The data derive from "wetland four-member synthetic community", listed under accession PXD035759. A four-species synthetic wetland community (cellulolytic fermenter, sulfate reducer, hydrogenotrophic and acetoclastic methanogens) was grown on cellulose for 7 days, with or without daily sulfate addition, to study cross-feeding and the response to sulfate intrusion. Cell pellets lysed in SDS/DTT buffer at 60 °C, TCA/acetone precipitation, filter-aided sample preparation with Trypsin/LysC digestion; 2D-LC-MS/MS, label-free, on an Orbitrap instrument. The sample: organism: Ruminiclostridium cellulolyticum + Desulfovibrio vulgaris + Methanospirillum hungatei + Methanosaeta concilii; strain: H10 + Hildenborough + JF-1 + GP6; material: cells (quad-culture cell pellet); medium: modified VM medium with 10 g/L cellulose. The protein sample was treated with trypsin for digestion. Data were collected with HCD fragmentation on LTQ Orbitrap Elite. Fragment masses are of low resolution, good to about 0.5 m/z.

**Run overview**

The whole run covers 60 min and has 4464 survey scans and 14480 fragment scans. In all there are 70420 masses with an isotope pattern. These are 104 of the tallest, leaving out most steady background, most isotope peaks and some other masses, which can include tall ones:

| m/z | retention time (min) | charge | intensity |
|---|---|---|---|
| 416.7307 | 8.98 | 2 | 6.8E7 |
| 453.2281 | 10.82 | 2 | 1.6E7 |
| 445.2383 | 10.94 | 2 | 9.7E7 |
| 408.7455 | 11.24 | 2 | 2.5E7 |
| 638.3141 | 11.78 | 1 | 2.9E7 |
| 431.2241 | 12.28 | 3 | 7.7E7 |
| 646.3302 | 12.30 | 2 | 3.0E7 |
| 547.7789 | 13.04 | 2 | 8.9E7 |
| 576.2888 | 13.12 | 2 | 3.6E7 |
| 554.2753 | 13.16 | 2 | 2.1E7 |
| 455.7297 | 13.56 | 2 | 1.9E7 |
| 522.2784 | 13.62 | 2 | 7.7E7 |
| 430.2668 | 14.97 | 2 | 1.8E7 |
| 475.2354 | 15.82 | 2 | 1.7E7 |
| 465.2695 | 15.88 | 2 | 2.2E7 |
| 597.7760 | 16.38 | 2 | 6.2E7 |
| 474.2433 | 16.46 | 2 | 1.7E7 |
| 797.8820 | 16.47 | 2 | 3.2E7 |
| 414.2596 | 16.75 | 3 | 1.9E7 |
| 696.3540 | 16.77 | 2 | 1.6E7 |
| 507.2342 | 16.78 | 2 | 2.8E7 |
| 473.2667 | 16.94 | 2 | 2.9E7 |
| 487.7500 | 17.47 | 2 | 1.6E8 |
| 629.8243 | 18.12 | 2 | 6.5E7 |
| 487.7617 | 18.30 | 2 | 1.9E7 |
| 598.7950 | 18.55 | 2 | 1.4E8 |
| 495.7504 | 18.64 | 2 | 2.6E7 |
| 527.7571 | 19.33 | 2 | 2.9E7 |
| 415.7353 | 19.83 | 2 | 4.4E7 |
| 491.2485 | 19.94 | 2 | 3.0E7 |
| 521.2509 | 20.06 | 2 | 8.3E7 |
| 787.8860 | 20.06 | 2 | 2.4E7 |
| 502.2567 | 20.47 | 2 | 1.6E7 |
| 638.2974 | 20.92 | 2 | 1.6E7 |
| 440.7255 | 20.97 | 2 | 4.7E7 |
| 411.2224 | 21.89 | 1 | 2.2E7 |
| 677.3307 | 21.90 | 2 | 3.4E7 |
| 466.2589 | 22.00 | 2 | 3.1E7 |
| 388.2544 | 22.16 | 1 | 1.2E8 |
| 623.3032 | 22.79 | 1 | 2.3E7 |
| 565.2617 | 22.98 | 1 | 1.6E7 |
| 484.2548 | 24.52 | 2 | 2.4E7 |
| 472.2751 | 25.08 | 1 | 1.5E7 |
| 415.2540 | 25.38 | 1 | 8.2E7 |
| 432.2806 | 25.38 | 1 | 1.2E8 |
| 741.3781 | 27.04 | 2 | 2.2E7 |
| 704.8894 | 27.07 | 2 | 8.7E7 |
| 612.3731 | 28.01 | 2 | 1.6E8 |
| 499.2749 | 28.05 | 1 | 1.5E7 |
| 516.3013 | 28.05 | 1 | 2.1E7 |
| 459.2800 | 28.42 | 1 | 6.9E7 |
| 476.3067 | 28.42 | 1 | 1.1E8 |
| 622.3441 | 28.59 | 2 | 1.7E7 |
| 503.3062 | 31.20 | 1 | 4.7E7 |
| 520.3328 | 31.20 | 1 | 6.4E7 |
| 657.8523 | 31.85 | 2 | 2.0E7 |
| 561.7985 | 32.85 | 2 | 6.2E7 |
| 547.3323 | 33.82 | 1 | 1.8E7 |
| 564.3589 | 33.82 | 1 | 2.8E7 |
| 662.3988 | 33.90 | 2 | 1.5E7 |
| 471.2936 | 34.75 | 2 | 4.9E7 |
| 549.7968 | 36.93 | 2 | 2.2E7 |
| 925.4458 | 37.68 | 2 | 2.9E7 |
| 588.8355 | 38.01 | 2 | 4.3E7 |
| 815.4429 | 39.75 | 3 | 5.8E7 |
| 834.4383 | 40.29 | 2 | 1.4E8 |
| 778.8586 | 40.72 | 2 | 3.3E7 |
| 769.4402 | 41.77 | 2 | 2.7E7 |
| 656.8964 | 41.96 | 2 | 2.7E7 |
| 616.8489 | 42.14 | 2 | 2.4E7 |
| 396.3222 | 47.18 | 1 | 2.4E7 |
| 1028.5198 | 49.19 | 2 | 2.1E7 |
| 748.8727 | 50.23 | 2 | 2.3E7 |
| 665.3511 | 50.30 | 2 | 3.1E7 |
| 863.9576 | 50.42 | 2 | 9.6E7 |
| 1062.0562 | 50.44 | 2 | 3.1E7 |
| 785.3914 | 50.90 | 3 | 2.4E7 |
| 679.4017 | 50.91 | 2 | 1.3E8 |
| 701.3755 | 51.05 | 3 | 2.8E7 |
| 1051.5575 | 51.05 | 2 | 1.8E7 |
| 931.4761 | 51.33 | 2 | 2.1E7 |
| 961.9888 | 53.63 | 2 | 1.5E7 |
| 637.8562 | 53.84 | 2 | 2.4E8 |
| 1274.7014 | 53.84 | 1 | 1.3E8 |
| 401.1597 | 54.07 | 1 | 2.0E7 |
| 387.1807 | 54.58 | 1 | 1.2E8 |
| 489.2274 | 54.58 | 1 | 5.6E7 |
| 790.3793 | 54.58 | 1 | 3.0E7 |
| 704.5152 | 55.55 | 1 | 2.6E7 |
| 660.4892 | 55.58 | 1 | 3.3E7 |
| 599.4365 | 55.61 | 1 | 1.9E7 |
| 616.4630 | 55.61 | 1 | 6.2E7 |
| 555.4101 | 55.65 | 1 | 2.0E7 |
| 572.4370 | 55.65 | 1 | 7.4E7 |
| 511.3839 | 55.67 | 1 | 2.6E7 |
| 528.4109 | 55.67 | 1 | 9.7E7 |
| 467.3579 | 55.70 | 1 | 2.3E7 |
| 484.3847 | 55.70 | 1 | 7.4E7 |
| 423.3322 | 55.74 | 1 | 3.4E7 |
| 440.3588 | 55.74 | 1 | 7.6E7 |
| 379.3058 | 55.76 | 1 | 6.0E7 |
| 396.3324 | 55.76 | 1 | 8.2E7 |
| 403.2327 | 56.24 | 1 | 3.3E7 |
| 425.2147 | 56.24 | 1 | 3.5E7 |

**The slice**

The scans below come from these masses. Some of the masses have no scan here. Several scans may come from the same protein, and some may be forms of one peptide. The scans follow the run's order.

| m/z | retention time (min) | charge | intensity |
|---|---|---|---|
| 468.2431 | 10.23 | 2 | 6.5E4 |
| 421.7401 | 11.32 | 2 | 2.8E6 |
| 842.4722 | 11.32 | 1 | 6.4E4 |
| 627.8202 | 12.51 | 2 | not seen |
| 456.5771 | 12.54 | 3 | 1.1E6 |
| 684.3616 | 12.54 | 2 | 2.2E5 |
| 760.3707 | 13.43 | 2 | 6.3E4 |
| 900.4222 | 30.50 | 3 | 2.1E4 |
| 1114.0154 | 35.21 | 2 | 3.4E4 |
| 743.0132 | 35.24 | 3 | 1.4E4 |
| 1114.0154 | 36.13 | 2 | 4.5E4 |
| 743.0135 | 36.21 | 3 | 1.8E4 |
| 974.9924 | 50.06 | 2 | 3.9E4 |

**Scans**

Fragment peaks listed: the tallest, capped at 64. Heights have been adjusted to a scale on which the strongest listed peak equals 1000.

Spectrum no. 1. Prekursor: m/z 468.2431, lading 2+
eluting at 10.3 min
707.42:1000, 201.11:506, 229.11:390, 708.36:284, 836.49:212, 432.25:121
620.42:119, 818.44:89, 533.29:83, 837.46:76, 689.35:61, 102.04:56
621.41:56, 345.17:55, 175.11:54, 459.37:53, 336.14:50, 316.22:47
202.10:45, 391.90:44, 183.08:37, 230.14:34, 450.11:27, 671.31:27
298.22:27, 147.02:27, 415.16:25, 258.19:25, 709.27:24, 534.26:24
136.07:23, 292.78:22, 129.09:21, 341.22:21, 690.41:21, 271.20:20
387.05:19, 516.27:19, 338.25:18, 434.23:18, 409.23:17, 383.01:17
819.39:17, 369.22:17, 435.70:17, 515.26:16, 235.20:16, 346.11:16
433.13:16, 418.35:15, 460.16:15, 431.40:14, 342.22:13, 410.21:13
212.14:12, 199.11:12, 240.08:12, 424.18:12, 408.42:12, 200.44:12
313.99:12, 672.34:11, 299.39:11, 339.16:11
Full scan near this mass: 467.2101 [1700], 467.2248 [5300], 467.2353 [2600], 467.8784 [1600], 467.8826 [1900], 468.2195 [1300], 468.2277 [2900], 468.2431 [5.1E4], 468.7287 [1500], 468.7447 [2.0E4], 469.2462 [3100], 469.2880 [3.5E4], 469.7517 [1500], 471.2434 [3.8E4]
ID: VESSTSGLR (near certain, 99%)
Annotated peaks:
mz,ion
175.11,y1
345.17,y3
432.25,y4
533.29,y5
620.42,y6
707.42,y7
836.49,y8
229.11,b2
316.22,b3
415.16,y4-NH3
689.35,y7-H2O
818.44,y8-H2O
298.22,b3-H2O
201.11,a2
459.37,p-H2O++
433.13,y4 M+1
534.26,y5 M+1
621.41,y6 M+1
708.36,y7 M+1
837.46,y8 M+1

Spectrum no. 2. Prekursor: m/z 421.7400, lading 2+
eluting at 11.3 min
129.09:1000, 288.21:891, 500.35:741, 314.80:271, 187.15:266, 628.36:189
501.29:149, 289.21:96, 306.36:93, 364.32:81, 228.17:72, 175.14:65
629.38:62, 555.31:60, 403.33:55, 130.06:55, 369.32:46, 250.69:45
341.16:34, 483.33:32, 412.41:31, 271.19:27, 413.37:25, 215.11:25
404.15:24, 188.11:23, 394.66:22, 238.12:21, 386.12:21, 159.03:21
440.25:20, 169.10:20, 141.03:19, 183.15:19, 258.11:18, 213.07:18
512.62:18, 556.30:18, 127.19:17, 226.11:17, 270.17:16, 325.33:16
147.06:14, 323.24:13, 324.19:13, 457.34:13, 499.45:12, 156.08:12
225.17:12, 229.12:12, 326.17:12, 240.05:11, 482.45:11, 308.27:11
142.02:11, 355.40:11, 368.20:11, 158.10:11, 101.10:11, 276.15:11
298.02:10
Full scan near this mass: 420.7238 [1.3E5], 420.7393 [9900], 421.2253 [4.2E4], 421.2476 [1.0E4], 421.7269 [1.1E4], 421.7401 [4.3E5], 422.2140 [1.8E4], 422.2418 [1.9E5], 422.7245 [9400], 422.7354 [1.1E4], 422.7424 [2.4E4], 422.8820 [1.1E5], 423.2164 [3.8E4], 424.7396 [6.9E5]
ID: DVKPDLR (near certain, 99%)
Annotated peaks:
mz,ion
175.14,y1
288.21,y2
403.33,y3
500.35,y4
250.69,y4++
628.36,y5
314.80,y5++
364.32,y6++
215.11,b2
440.25,b4
555.31,b5
271.19,y2-NH3
386.12,y3-NH3
483.33,y4-NH3
187.15,a2
501.29,y4 M+1
556.30,b5 M+1
629.38,y5 M+1

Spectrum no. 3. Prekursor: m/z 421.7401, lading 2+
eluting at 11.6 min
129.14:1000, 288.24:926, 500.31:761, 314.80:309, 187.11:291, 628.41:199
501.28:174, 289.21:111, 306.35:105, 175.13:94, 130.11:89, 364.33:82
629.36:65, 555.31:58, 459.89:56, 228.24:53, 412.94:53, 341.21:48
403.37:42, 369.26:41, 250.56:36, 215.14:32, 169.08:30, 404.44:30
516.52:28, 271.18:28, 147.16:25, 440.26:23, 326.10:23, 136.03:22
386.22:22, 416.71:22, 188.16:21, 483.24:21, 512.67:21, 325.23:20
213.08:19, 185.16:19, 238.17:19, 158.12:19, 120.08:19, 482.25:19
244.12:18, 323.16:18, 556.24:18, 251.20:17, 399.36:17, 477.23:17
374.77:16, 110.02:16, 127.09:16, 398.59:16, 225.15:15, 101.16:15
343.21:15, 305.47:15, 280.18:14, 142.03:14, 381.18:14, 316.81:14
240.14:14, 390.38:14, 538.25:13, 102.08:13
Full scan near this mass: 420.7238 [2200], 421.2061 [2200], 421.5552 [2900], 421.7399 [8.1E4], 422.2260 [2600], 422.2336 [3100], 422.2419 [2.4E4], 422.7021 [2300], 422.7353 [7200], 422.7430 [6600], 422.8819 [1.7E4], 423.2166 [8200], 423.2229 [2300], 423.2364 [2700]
Same precursor as scan 2 and at about the same time. Recurring here: that scan's b5, y1, y2, y3, y4, y5, y5++ and y6++.
ID: DVKPDLR (near certain, 99%)
Annotated peaks:
mz,ion
175.13,y1
288.24,y2
403.37,y3
500.31,y4
628.41,y5
314.80,y5++
364.33,y6++
215.14,b2
440.26,b4
555.31,b5
271.18,y2-NH3
386.22,y3-NH3
483.24,y4-NH3
325.23,b3-H2O
187.11,a2
501.28,y4 M+1
556.24,b5 M+1
629.36,y5 M+1

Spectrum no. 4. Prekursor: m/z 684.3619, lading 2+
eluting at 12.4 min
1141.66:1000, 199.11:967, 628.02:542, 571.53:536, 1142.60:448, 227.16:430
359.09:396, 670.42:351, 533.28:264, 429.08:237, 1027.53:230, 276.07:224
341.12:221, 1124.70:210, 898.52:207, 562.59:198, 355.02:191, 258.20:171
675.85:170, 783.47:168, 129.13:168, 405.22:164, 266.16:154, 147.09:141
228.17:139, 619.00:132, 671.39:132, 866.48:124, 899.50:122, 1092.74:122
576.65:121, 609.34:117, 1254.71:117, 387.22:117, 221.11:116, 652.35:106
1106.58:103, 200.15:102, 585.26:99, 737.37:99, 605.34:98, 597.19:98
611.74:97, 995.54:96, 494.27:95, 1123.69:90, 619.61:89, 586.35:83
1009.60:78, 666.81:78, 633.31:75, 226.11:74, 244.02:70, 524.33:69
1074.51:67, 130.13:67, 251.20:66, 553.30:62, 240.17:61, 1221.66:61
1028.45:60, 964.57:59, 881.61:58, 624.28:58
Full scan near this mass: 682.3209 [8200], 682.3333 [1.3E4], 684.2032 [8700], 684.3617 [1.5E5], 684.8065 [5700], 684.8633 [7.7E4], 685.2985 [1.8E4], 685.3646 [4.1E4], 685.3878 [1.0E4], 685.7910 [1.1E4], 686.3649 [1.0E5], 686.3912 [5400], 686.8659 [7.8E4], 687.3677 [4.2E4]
ID: IINEDIHKEEK (near certain, 99%)
Annotated peaks:
mz,ion
147.09,y1
276.07,y2
405.22,y3
533.28,y4
670.42,y5
783.47,y6
898.52,y7
1027.53,y8
1141.66,y9
571.53,y9++
1254.71,y10
628.02,y10++
227.16,b2
341.12,b3
585.26,b5
1092.74,b9
1221.66,b10
129.13,y1-H2O
258.20,y2-H2O
387.22,y3-H2O
652.35,y5-H2O
881.61,y7-NH3
1009.60,y8-H2O
619.00,y10-H2O++
1074.51,b9-H2O
199.11,a2
671.39,y5 M+1
899.50,y7 M+1
1028.45,y8 M+1
1142.60,y9 M+1

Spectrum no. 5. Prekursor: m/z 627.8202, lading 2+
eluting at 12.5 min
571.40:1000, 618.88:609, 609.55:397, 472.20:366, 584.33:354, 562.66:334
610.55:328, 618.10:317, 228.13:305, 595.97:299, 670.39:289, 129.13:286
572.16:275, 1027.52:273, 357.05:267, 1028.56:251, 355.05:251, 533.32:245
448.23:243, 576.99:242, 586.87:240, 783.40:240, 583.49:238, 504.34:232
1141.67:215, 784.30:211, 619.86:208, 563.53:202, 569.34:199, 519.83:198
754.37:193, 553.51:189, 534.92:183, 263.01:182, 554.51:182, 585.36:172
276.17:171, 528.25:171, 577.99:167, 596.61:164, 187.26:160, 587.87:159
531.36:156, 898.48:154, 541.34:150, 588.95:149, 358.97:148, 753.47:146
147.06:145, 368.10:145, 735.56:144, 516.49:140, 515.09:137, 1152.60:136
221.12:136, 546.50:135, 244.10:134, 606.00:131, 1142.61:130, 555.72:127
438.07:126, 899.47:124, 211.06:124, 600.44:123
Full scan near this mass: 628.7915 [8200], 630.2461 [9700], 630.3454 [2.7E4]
Compared with scan 4, this peptide measures about 113.08 Da lighter. Recurring here: that scan's y2, y4, y5, y6, y7, y8, y9 and y9++. Moved by the same mass: that scan's b3 to 228.13 (b2 here), b5 to 472.20 (b4 here).
ID: INEDIHKEEK (near certain, 99%)
Annotated peaks:
mz,ion
147.06,y1
276.17,y2
533.32,y4
670.39,y5
783.40,y6
898.48,y7
1027.52,y8
1141.67,y9
571.40,y9++
228.13,b2
357.05,b3
472.20,b4
129.13,y1-H2O
211.06,b2-NH3
618.88,p-H2O++
1142.61,y9 M+1

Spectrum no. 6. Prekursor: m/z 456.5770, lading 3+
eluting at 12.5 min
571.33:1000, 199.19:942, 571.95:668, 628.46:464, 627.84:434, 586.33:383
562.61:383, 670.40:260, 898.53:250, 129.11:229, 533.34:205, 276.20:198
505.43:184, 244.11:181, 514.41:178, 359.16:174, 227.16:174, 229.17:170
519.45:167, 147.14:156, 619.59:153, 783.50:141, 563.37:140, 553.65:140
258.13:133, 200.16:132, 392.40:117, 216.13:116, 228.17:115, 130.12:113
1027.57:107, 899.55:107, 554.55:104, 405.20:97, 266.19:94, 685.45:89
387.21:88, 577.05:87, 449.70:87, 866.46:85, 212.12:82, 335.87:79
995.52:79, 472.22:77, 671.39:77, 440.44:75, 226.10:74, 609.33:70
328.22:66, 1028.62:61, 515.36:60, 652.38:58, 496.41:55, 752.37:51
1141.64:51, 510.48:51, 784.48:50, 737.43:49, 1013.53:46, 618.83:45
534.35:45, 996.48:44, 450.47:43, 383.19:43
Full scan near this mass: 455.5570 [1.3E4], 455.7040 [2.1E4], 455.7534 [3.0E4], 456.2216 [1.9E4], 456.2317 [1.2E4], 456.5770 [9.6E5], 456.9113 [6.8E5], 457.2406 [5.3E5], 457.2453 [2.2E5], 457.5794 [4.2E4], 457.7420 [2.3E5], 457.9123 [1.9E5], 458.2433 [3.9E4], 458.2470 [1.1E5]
The same neutral mass as scan 4, at another charge and at about the same time. Recurring here: scan 4's y4, y5, y6, y7, y8, y9, y9++ and y10++.
ID: IINEDIHKEEK (near certain, 99%)
Annotated peaks:
mz,ion
147.14,y1
276.20,y2
405.20,y3
533.34,y4
670.40,y5
335.87,y5++
783.50,y6
392.40,y6++
898.53,y7
449.70,y7++
1027.57,y8
514.41,y8++
1141.64,y9
571.33,y9++
627.84,y10++
227.16,b2
129.11,y1-H2O
387.21,y3-H2O
652.38,y5-H2O
505.43,y8-H2O++
618.83,y10-H2O++
199.19,a2
534.35,y4 M+1
671.39,y5 M+1
784.48,y6 M+1
899.55,y7 M+1
1028.62,y8 M+1

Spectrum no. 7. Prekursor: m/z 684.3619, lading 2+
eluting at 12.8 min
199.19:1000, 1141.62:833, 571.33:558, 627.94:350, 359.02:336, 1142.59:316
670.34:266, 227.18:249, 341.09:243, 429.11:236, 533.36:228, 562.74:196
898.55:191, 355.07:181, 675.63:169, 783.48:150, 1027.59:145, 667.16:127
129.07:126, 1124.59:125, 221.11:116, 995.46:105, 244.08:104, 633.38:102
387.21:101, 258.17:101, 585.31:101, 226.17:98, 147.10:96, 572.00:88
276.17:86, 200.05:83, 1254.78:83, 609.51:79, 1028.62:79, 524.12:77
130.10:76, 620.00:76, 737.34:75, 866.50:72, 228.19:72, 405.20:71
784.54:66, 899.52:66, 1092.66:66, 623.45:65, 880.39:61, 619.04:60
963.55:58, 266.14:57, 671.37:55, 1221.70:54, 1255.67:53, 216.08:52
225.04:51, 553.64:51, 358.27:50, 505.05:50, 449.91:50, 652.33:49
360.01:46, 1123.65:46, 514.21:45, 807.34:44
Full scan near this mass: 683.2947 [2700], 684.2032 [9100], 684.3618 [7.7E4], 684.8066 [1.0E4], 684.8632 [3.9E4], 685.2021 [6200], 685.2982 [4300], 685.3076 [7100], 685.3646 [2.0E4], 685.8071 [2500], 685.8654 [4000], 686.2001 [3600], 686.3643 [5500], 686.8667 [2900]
Same precursor as scan 4 and at about the same time. Recurring here: that scan's y5, y6, y7, y8, y9, y9++, y10 and y10++.
ID: IINEDIHKEEK (near certain, 99%)
Annotated peaks:
mz,ion
147.10,y1
276.17,y2
405.20,y3
533.36,y4
670.34,y5
783.48,y6
898.55,y7
449.91,y7++
1027.59,y8
514.21,y8++
1141.62,y9
571.33,y9++
1254.78,y10
627.94,y10++
227.18,b2
585.31,b5
963.55,b8
1092.66,b9
1221.70,b10
129.07,y1-H2O
258.17,y2-H2O
387.21,y3-H2O
652.33,y5-H2O
1123.65,y9-H2O
1124.59,y9-NH3
199.19,a2
675.63,p-H2O++
671.37,y5 M+1
784.54,y6 M+1
899.52,y7 M+1
1028.62,y8 M+1
1142.59,y9 M+1
1255.67,y10 M+1

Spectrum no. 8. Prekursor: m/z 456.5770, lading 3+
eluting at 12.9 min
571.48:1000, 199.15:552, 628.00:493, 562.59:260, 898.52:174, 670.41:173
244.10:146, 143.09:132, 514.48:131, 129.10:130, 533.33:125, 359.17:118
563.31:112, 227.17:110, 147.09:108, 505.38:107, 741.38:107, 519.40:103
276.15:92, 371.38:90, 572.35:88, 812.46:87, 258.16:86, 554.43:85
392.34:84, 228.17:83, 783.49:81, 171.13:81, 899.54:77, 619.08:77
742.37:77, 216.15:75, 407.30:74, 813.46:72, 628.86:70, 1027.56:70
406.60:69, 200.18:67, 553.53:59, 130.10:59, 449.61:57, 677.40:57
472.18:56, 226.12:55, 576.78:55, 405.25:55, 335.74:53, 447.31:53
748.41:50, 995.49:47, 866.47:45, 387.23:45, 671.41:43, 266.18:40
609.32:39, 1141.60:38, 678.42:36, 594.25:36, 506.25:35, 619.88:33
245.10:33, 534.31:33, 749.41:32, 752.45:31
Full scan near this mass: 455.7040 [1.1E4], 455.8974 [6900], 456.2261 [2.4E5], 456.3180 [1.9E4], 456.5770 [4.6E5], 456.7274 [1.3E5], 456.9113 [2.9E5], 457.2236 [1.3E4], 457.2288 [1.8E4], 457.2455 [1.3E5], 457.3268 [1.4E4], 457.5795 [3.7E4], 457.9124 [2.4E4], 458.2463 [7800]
Same precursor as scan 6 and at about the same time. Recurring here: scan 6's y6, y6++, y7, y8, y8++, y9, y9++ and y10++.
ID: IINEDIHKEEK (near certain, 99%)
Annotated peaks:
mz,ion
147.09,y1
276.15,y2
405.25,y3
533.33,y4
670.41,y5
335.74,y5++
783.49,y6
392.34,y6++
898.52,y7
1027.56,y8
514.48,y8++
1141.60,y9
571.48,y9++
628.00,y10++
227.17,b2
171.13,b3++
129.10,y1-H2O
258.16,y2-H2O
387.23,y3-H2O
505.38,y8-H2O++
199.15,a2
534.31,y4 M+1
671.41,y5 M+1
899.54,y7 M+1

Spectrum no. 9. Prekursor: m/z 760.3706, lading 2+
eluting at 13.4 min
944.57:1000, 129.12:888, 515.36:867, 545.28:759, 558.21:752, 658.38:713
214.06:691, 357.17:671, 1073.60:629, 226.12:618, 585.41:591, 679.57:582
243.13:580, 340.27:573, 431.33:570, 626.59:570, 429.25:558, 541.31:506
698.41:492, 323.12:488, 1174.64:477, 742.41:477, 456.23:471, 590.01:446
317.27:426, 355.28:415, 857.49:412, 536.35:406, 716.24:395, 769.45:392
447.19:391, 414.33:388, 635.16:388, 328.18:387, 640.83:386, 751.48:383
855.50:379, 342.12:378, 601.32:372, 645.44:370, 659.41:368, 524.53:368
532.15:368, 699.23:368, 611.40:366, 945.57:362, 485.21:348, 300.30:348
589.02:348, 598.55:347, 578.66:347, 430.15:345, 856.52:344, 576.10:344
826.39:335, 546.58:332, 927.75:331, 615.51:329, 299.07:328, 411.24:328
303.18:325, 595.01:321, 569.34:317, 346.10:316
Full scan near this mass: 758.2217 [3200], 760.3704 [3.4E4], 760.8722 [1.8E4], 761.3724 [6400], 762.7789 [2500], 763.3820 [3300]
ID: GSSNTESAQLNNKVA (near certain, 99%)
Annotated peaks:
mz,ion
317.27,y3
431.33,y4
545.28,y5
658.38,y6
857.49,y8
944.57,y9
1073.60,y10
1174.64,y11
346.10,b4
447.19,b5
328.18,b4-H2O
558.21,b6-H2O
429.25,b5-H2O or y8++
751.48,p-H2O++
659.41,y6 M+1
945.57,y9 M+1

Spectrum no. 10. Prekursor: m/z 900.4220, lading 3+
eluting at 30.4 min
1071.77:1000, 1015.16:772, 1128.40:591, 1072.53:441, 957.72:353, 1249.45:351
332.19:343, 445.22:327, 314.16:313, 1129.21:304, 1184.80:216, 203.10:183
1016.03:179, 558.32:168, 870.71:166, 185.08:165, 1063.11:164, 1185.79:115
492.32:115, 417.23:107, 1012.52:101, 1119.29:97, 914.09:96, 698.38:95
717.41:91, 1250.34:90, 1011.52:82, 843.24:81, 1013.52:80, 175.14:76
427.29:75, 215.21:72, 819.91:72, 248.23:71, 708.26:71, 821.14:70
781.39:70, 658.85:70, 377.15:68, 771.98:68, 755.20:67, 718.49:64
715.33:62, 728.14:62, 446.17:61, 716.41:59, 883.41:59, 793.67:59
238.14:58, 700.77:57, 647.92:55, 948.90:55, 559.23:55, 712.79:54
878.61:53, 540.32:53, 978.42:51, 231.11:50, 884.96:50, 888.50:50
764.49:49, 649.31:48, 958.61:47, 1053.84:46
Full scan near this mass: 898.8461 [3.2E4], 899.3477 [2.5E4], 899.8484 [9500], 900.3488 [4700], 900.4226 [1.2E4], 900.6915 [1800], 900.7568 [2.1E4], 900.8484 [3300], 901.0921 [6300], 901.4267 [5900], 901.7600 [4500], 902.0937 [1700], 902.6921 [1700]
ID: TTEIIIDSSTEDSSGANNFPKN[Deamidated]ETK (likely, 75%) / TTEIIIDSSTEDSSGANN[Deamidated]FPKNETK (long shot, 20%)
Annotated peaks for the first candidate:
mz,ion
248.23,y2
377.15,y3
492.32,y4
717.41,y6
978.42,y8
819.91,y15++
870.71,y16++
914.09,y17++
957.72,y18++
1015.16,y19++
1071.77,y20++
1128.40,y21++
1184.80,y22++
1249.45,y23++
203.10,b2
332.19,b3
445.22,b4
558.32,b5
231.11,y2-NH3
185.08,b2-H2O
314.16,b3-H2O
427.29,b4-H2O
540.32,b5-H2O
175.14,a2
417.23,a4
446.17,b4 M+1
559.23,b5 M+1

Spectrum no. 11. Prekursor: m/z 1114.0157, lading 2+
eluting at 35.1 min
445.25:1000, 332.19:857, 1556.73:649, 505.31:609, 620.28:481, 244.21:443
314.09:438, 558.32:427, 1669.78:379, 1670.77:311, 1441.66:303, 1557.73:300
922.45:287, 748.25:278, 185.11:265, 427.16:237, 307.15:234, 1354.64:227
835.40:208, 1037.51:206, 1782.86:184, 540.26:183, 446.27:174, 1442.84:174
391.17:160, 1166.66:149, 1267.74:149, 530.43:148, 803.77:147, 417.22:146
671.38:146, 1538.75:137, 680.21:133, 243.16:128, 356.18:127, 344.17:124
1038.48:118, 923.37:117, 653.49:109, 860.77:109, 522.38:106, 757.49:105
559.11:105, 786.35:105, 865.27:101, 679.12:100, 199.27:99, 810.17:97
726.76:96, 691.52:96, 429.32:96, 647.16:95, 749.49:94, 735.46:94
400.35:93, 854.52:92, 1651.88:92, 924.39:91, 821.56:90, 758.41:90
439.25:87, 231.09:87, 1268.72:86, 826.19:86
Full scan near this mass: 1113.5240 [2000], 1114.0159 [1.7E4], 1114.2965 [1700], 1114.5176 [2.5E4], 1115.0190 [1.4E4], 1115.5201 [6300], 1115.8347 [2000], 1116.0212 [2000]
ID: TTEIIIDSSTEDSSGAN[Deamidated]NFPK (very likely, 95%)
Annotated peaks:
mz,ion
244.21,y2
391.17,y3
505.31,y4
620.28,y5
691.52,y6
748.25,y7
835.40,y8
922.45,y9
1037.51,y10
1166.66,y11
1354.64,y13
1441.66,y14
1556.73,y15
1669.78,y16
1782.86,y17
332.19,b3
445.25,b4
558.32,b5
671.38,b6
786.35,b7
1538.75,y15-H2O
185.11,b2-H2O
314.09,b3-H2O
427.16,b4-H2O
540.26,b5-H2O
653.49,b6-H2O
417.22,a4
530.43,a5
446.27,b4 M+1
923.37,y9 M+1
1038.48,y10 M+1
1442.84,y14 M+1
1557.73,y15 M+1
1670.77,y16 M+1

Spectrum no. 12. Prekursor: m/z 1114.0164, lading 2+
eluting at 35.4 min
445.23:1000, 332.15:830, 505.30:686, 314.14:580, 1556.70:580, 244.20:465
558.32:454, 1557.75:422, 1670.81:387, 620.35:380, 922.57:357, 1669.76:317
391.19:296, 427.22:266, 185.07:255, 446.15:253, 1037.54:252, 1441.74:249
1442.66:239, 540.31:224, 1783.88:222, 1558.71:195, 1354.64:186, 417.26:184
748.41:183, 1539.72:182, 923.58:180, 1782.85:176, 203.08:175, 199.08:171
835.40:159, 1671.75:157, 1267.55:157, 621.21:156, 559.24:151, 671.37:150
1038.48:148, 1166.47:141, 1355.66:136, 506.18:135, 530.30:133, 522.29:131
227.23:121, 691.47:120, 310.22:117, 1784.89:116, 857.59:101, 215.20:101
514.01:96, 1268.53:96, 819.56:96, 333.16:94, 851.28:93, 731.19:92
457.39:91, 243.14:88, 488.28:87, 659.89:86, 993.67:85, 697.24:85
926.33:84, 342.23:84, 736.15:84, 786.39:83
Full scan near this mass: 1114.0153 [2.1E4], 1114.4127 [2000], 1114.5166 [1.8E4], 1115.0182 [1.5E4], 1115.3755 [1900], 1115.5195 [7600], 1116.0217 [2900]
Same precursor as scan 11 and at about the same time. Recurring here: scan 11's y9, y10, y11, y13, y14, y15, y16 and y17.
ID: TTEIIIDSSTEDSSGAN[Deamidated]NFPK (likely, 75%) / TTEIIIDSSTEDSSGANN[Deamidated]FPK (long shot, 20%)
Annotated peaks for the first candidate:
mz,ion
244.20,y2
391.19,y3
505.30,y4
620.35,y5
691.47,y6
748.41,y7
835.40,y8
922.57,y9
1037.54,y10
1166.47,y11
1267.55,y12
1354.64,y13
1441.74,y14
1556.70,y15
1669.76,y16
1782.85,y17
203.08,b2
332.15,b3
445.23,b4
558.32,b5
671.37,b6
786.39,b7
227.23,y2-NH3
488.28,y4-NH3
1539.72,y15-NH3
185.07,b2-H2O
314.14,b3-H2O
427.22,b4-H2O
540.31,b5-H2O
417.26,a4
530.30,a5
446.15,b4 M+1
506.18,y4 M+1
559.24,b5 M+1
621.21,y5 M+1
923.58,y9 M+1
1038.48,y10 M+1
1268.53,y12 M+1
1355.66,y13 M+1
1442.66,y14 M+1
1557.75,y15 M+1
1670.81,y16 M+1
1783.88,y17 M+1

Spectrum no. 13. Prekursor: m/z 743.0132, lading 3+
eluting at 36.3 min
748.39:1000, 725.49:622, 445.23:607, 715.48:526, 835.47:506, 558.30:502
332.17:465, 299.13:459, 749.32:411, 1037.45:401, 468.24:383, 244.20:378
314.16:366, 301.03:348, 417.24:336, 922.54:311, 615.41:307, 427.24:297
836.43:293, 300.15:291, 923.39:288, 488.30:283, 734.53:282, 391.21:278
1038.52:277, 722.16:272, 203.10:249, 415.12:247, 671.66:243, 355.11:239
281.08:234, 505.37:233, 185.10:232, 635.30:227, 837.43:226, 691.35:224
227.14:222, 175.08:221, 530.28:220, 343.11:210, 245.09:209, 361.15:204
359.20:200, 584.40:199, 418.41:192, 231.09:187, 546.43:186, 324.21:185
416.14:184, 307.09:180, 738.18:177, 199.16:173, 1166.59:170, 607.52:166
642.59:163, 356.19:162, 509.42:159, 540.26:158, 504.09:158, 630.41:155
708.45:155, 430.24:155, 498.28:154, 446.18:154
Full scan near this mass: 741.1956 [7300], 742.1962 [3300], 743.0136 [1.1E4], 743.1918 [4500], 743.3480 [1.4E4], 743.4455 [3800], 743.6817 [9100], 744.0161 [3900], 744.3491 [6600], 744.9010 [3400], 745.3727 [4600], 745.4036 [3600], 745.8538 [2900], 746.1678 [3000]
Same neutral mass as scan 11, at another charge. The peaks in common include that scan's y2, y3, y4, y6, y7, y9, y10 and y11.
ID: TTEIIIDSSTEDSSGAN[Deamidated]NFPK (very likely, 90%) / TTEIIIDSSTEDSSGANN[Deamidated]FPK (long shot, 5%)
Annotated peaks for the first candidate:
mz,ion
244.20,y2
391.21,y3
505.37,y4
691.35,y6
748.39,y7
922.54,y9
1037.45,y10
1166.59,y11
203.10,b2
332.17,b3
445.23,b4
558.30,b5
227.14,y2-NH3
488.30,y4-NH3
185.10,b2-H2O
314.16,b3-H2O
427.24,b4-H2O
540.26,b5-H2O
175.08,a2
417.24,a4
835.47,y8 or y16++
446.18,b4 M+1
749.32,y7 M+1
1038.52,y10 M+1

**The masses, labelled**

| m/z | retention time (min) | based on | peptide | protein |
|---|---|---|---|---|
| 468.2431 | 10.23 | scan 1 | VESSTSGLR | infB |
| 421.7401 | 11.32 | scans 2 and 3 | DVKPDLR | infB |
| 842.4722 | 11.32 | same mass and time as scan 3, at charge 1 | DVKPDLR | infB |
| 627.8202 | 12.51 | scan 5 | INEDIHKEEK | infB |
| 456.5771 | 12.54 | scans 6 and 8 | IINEDIHKEEK | infB |
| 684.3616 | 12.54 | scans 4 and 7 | IINEDIHKEEK | infB |
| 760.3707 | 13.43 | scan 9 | GSSNTESAQLNNKVA | infB |
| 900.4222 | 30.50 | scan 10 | TTEIIIDSSTEDSSGANNFPKN[Deamidated]ETK (site uncertain) | infB |
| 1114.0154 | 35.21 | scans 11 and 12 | TTEIIIDSSTEDSSGAN[Deamidated]NFPK | infB |
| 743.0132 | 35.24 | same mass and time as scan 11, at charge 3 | TTEIIIDSSTEDSSGAN[Deamidated]NFPK | infB |
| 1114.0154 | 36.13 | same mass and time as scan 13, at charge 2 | TTEIIIDSSTEDSSGAN[Deamidated]NFPK (site uncertain) | infB |
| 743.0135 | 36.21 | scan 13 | TTEIIIDSSTEDSSGAN[Deamidated]NFPK (site uncertain) | infB |
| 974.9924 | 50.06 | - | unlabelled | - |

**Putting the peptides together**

- Scans 1, 2, 3, 4, 5, 6, 7, 8, 9, 10, 11, 12 and 13: 7 peptides of Translation initiation factor IF-2 (infB, B8I6E7). These scans cover residues 98-122, 136-144, 150-156, 188-198 and 213-227 of its 1161 residues.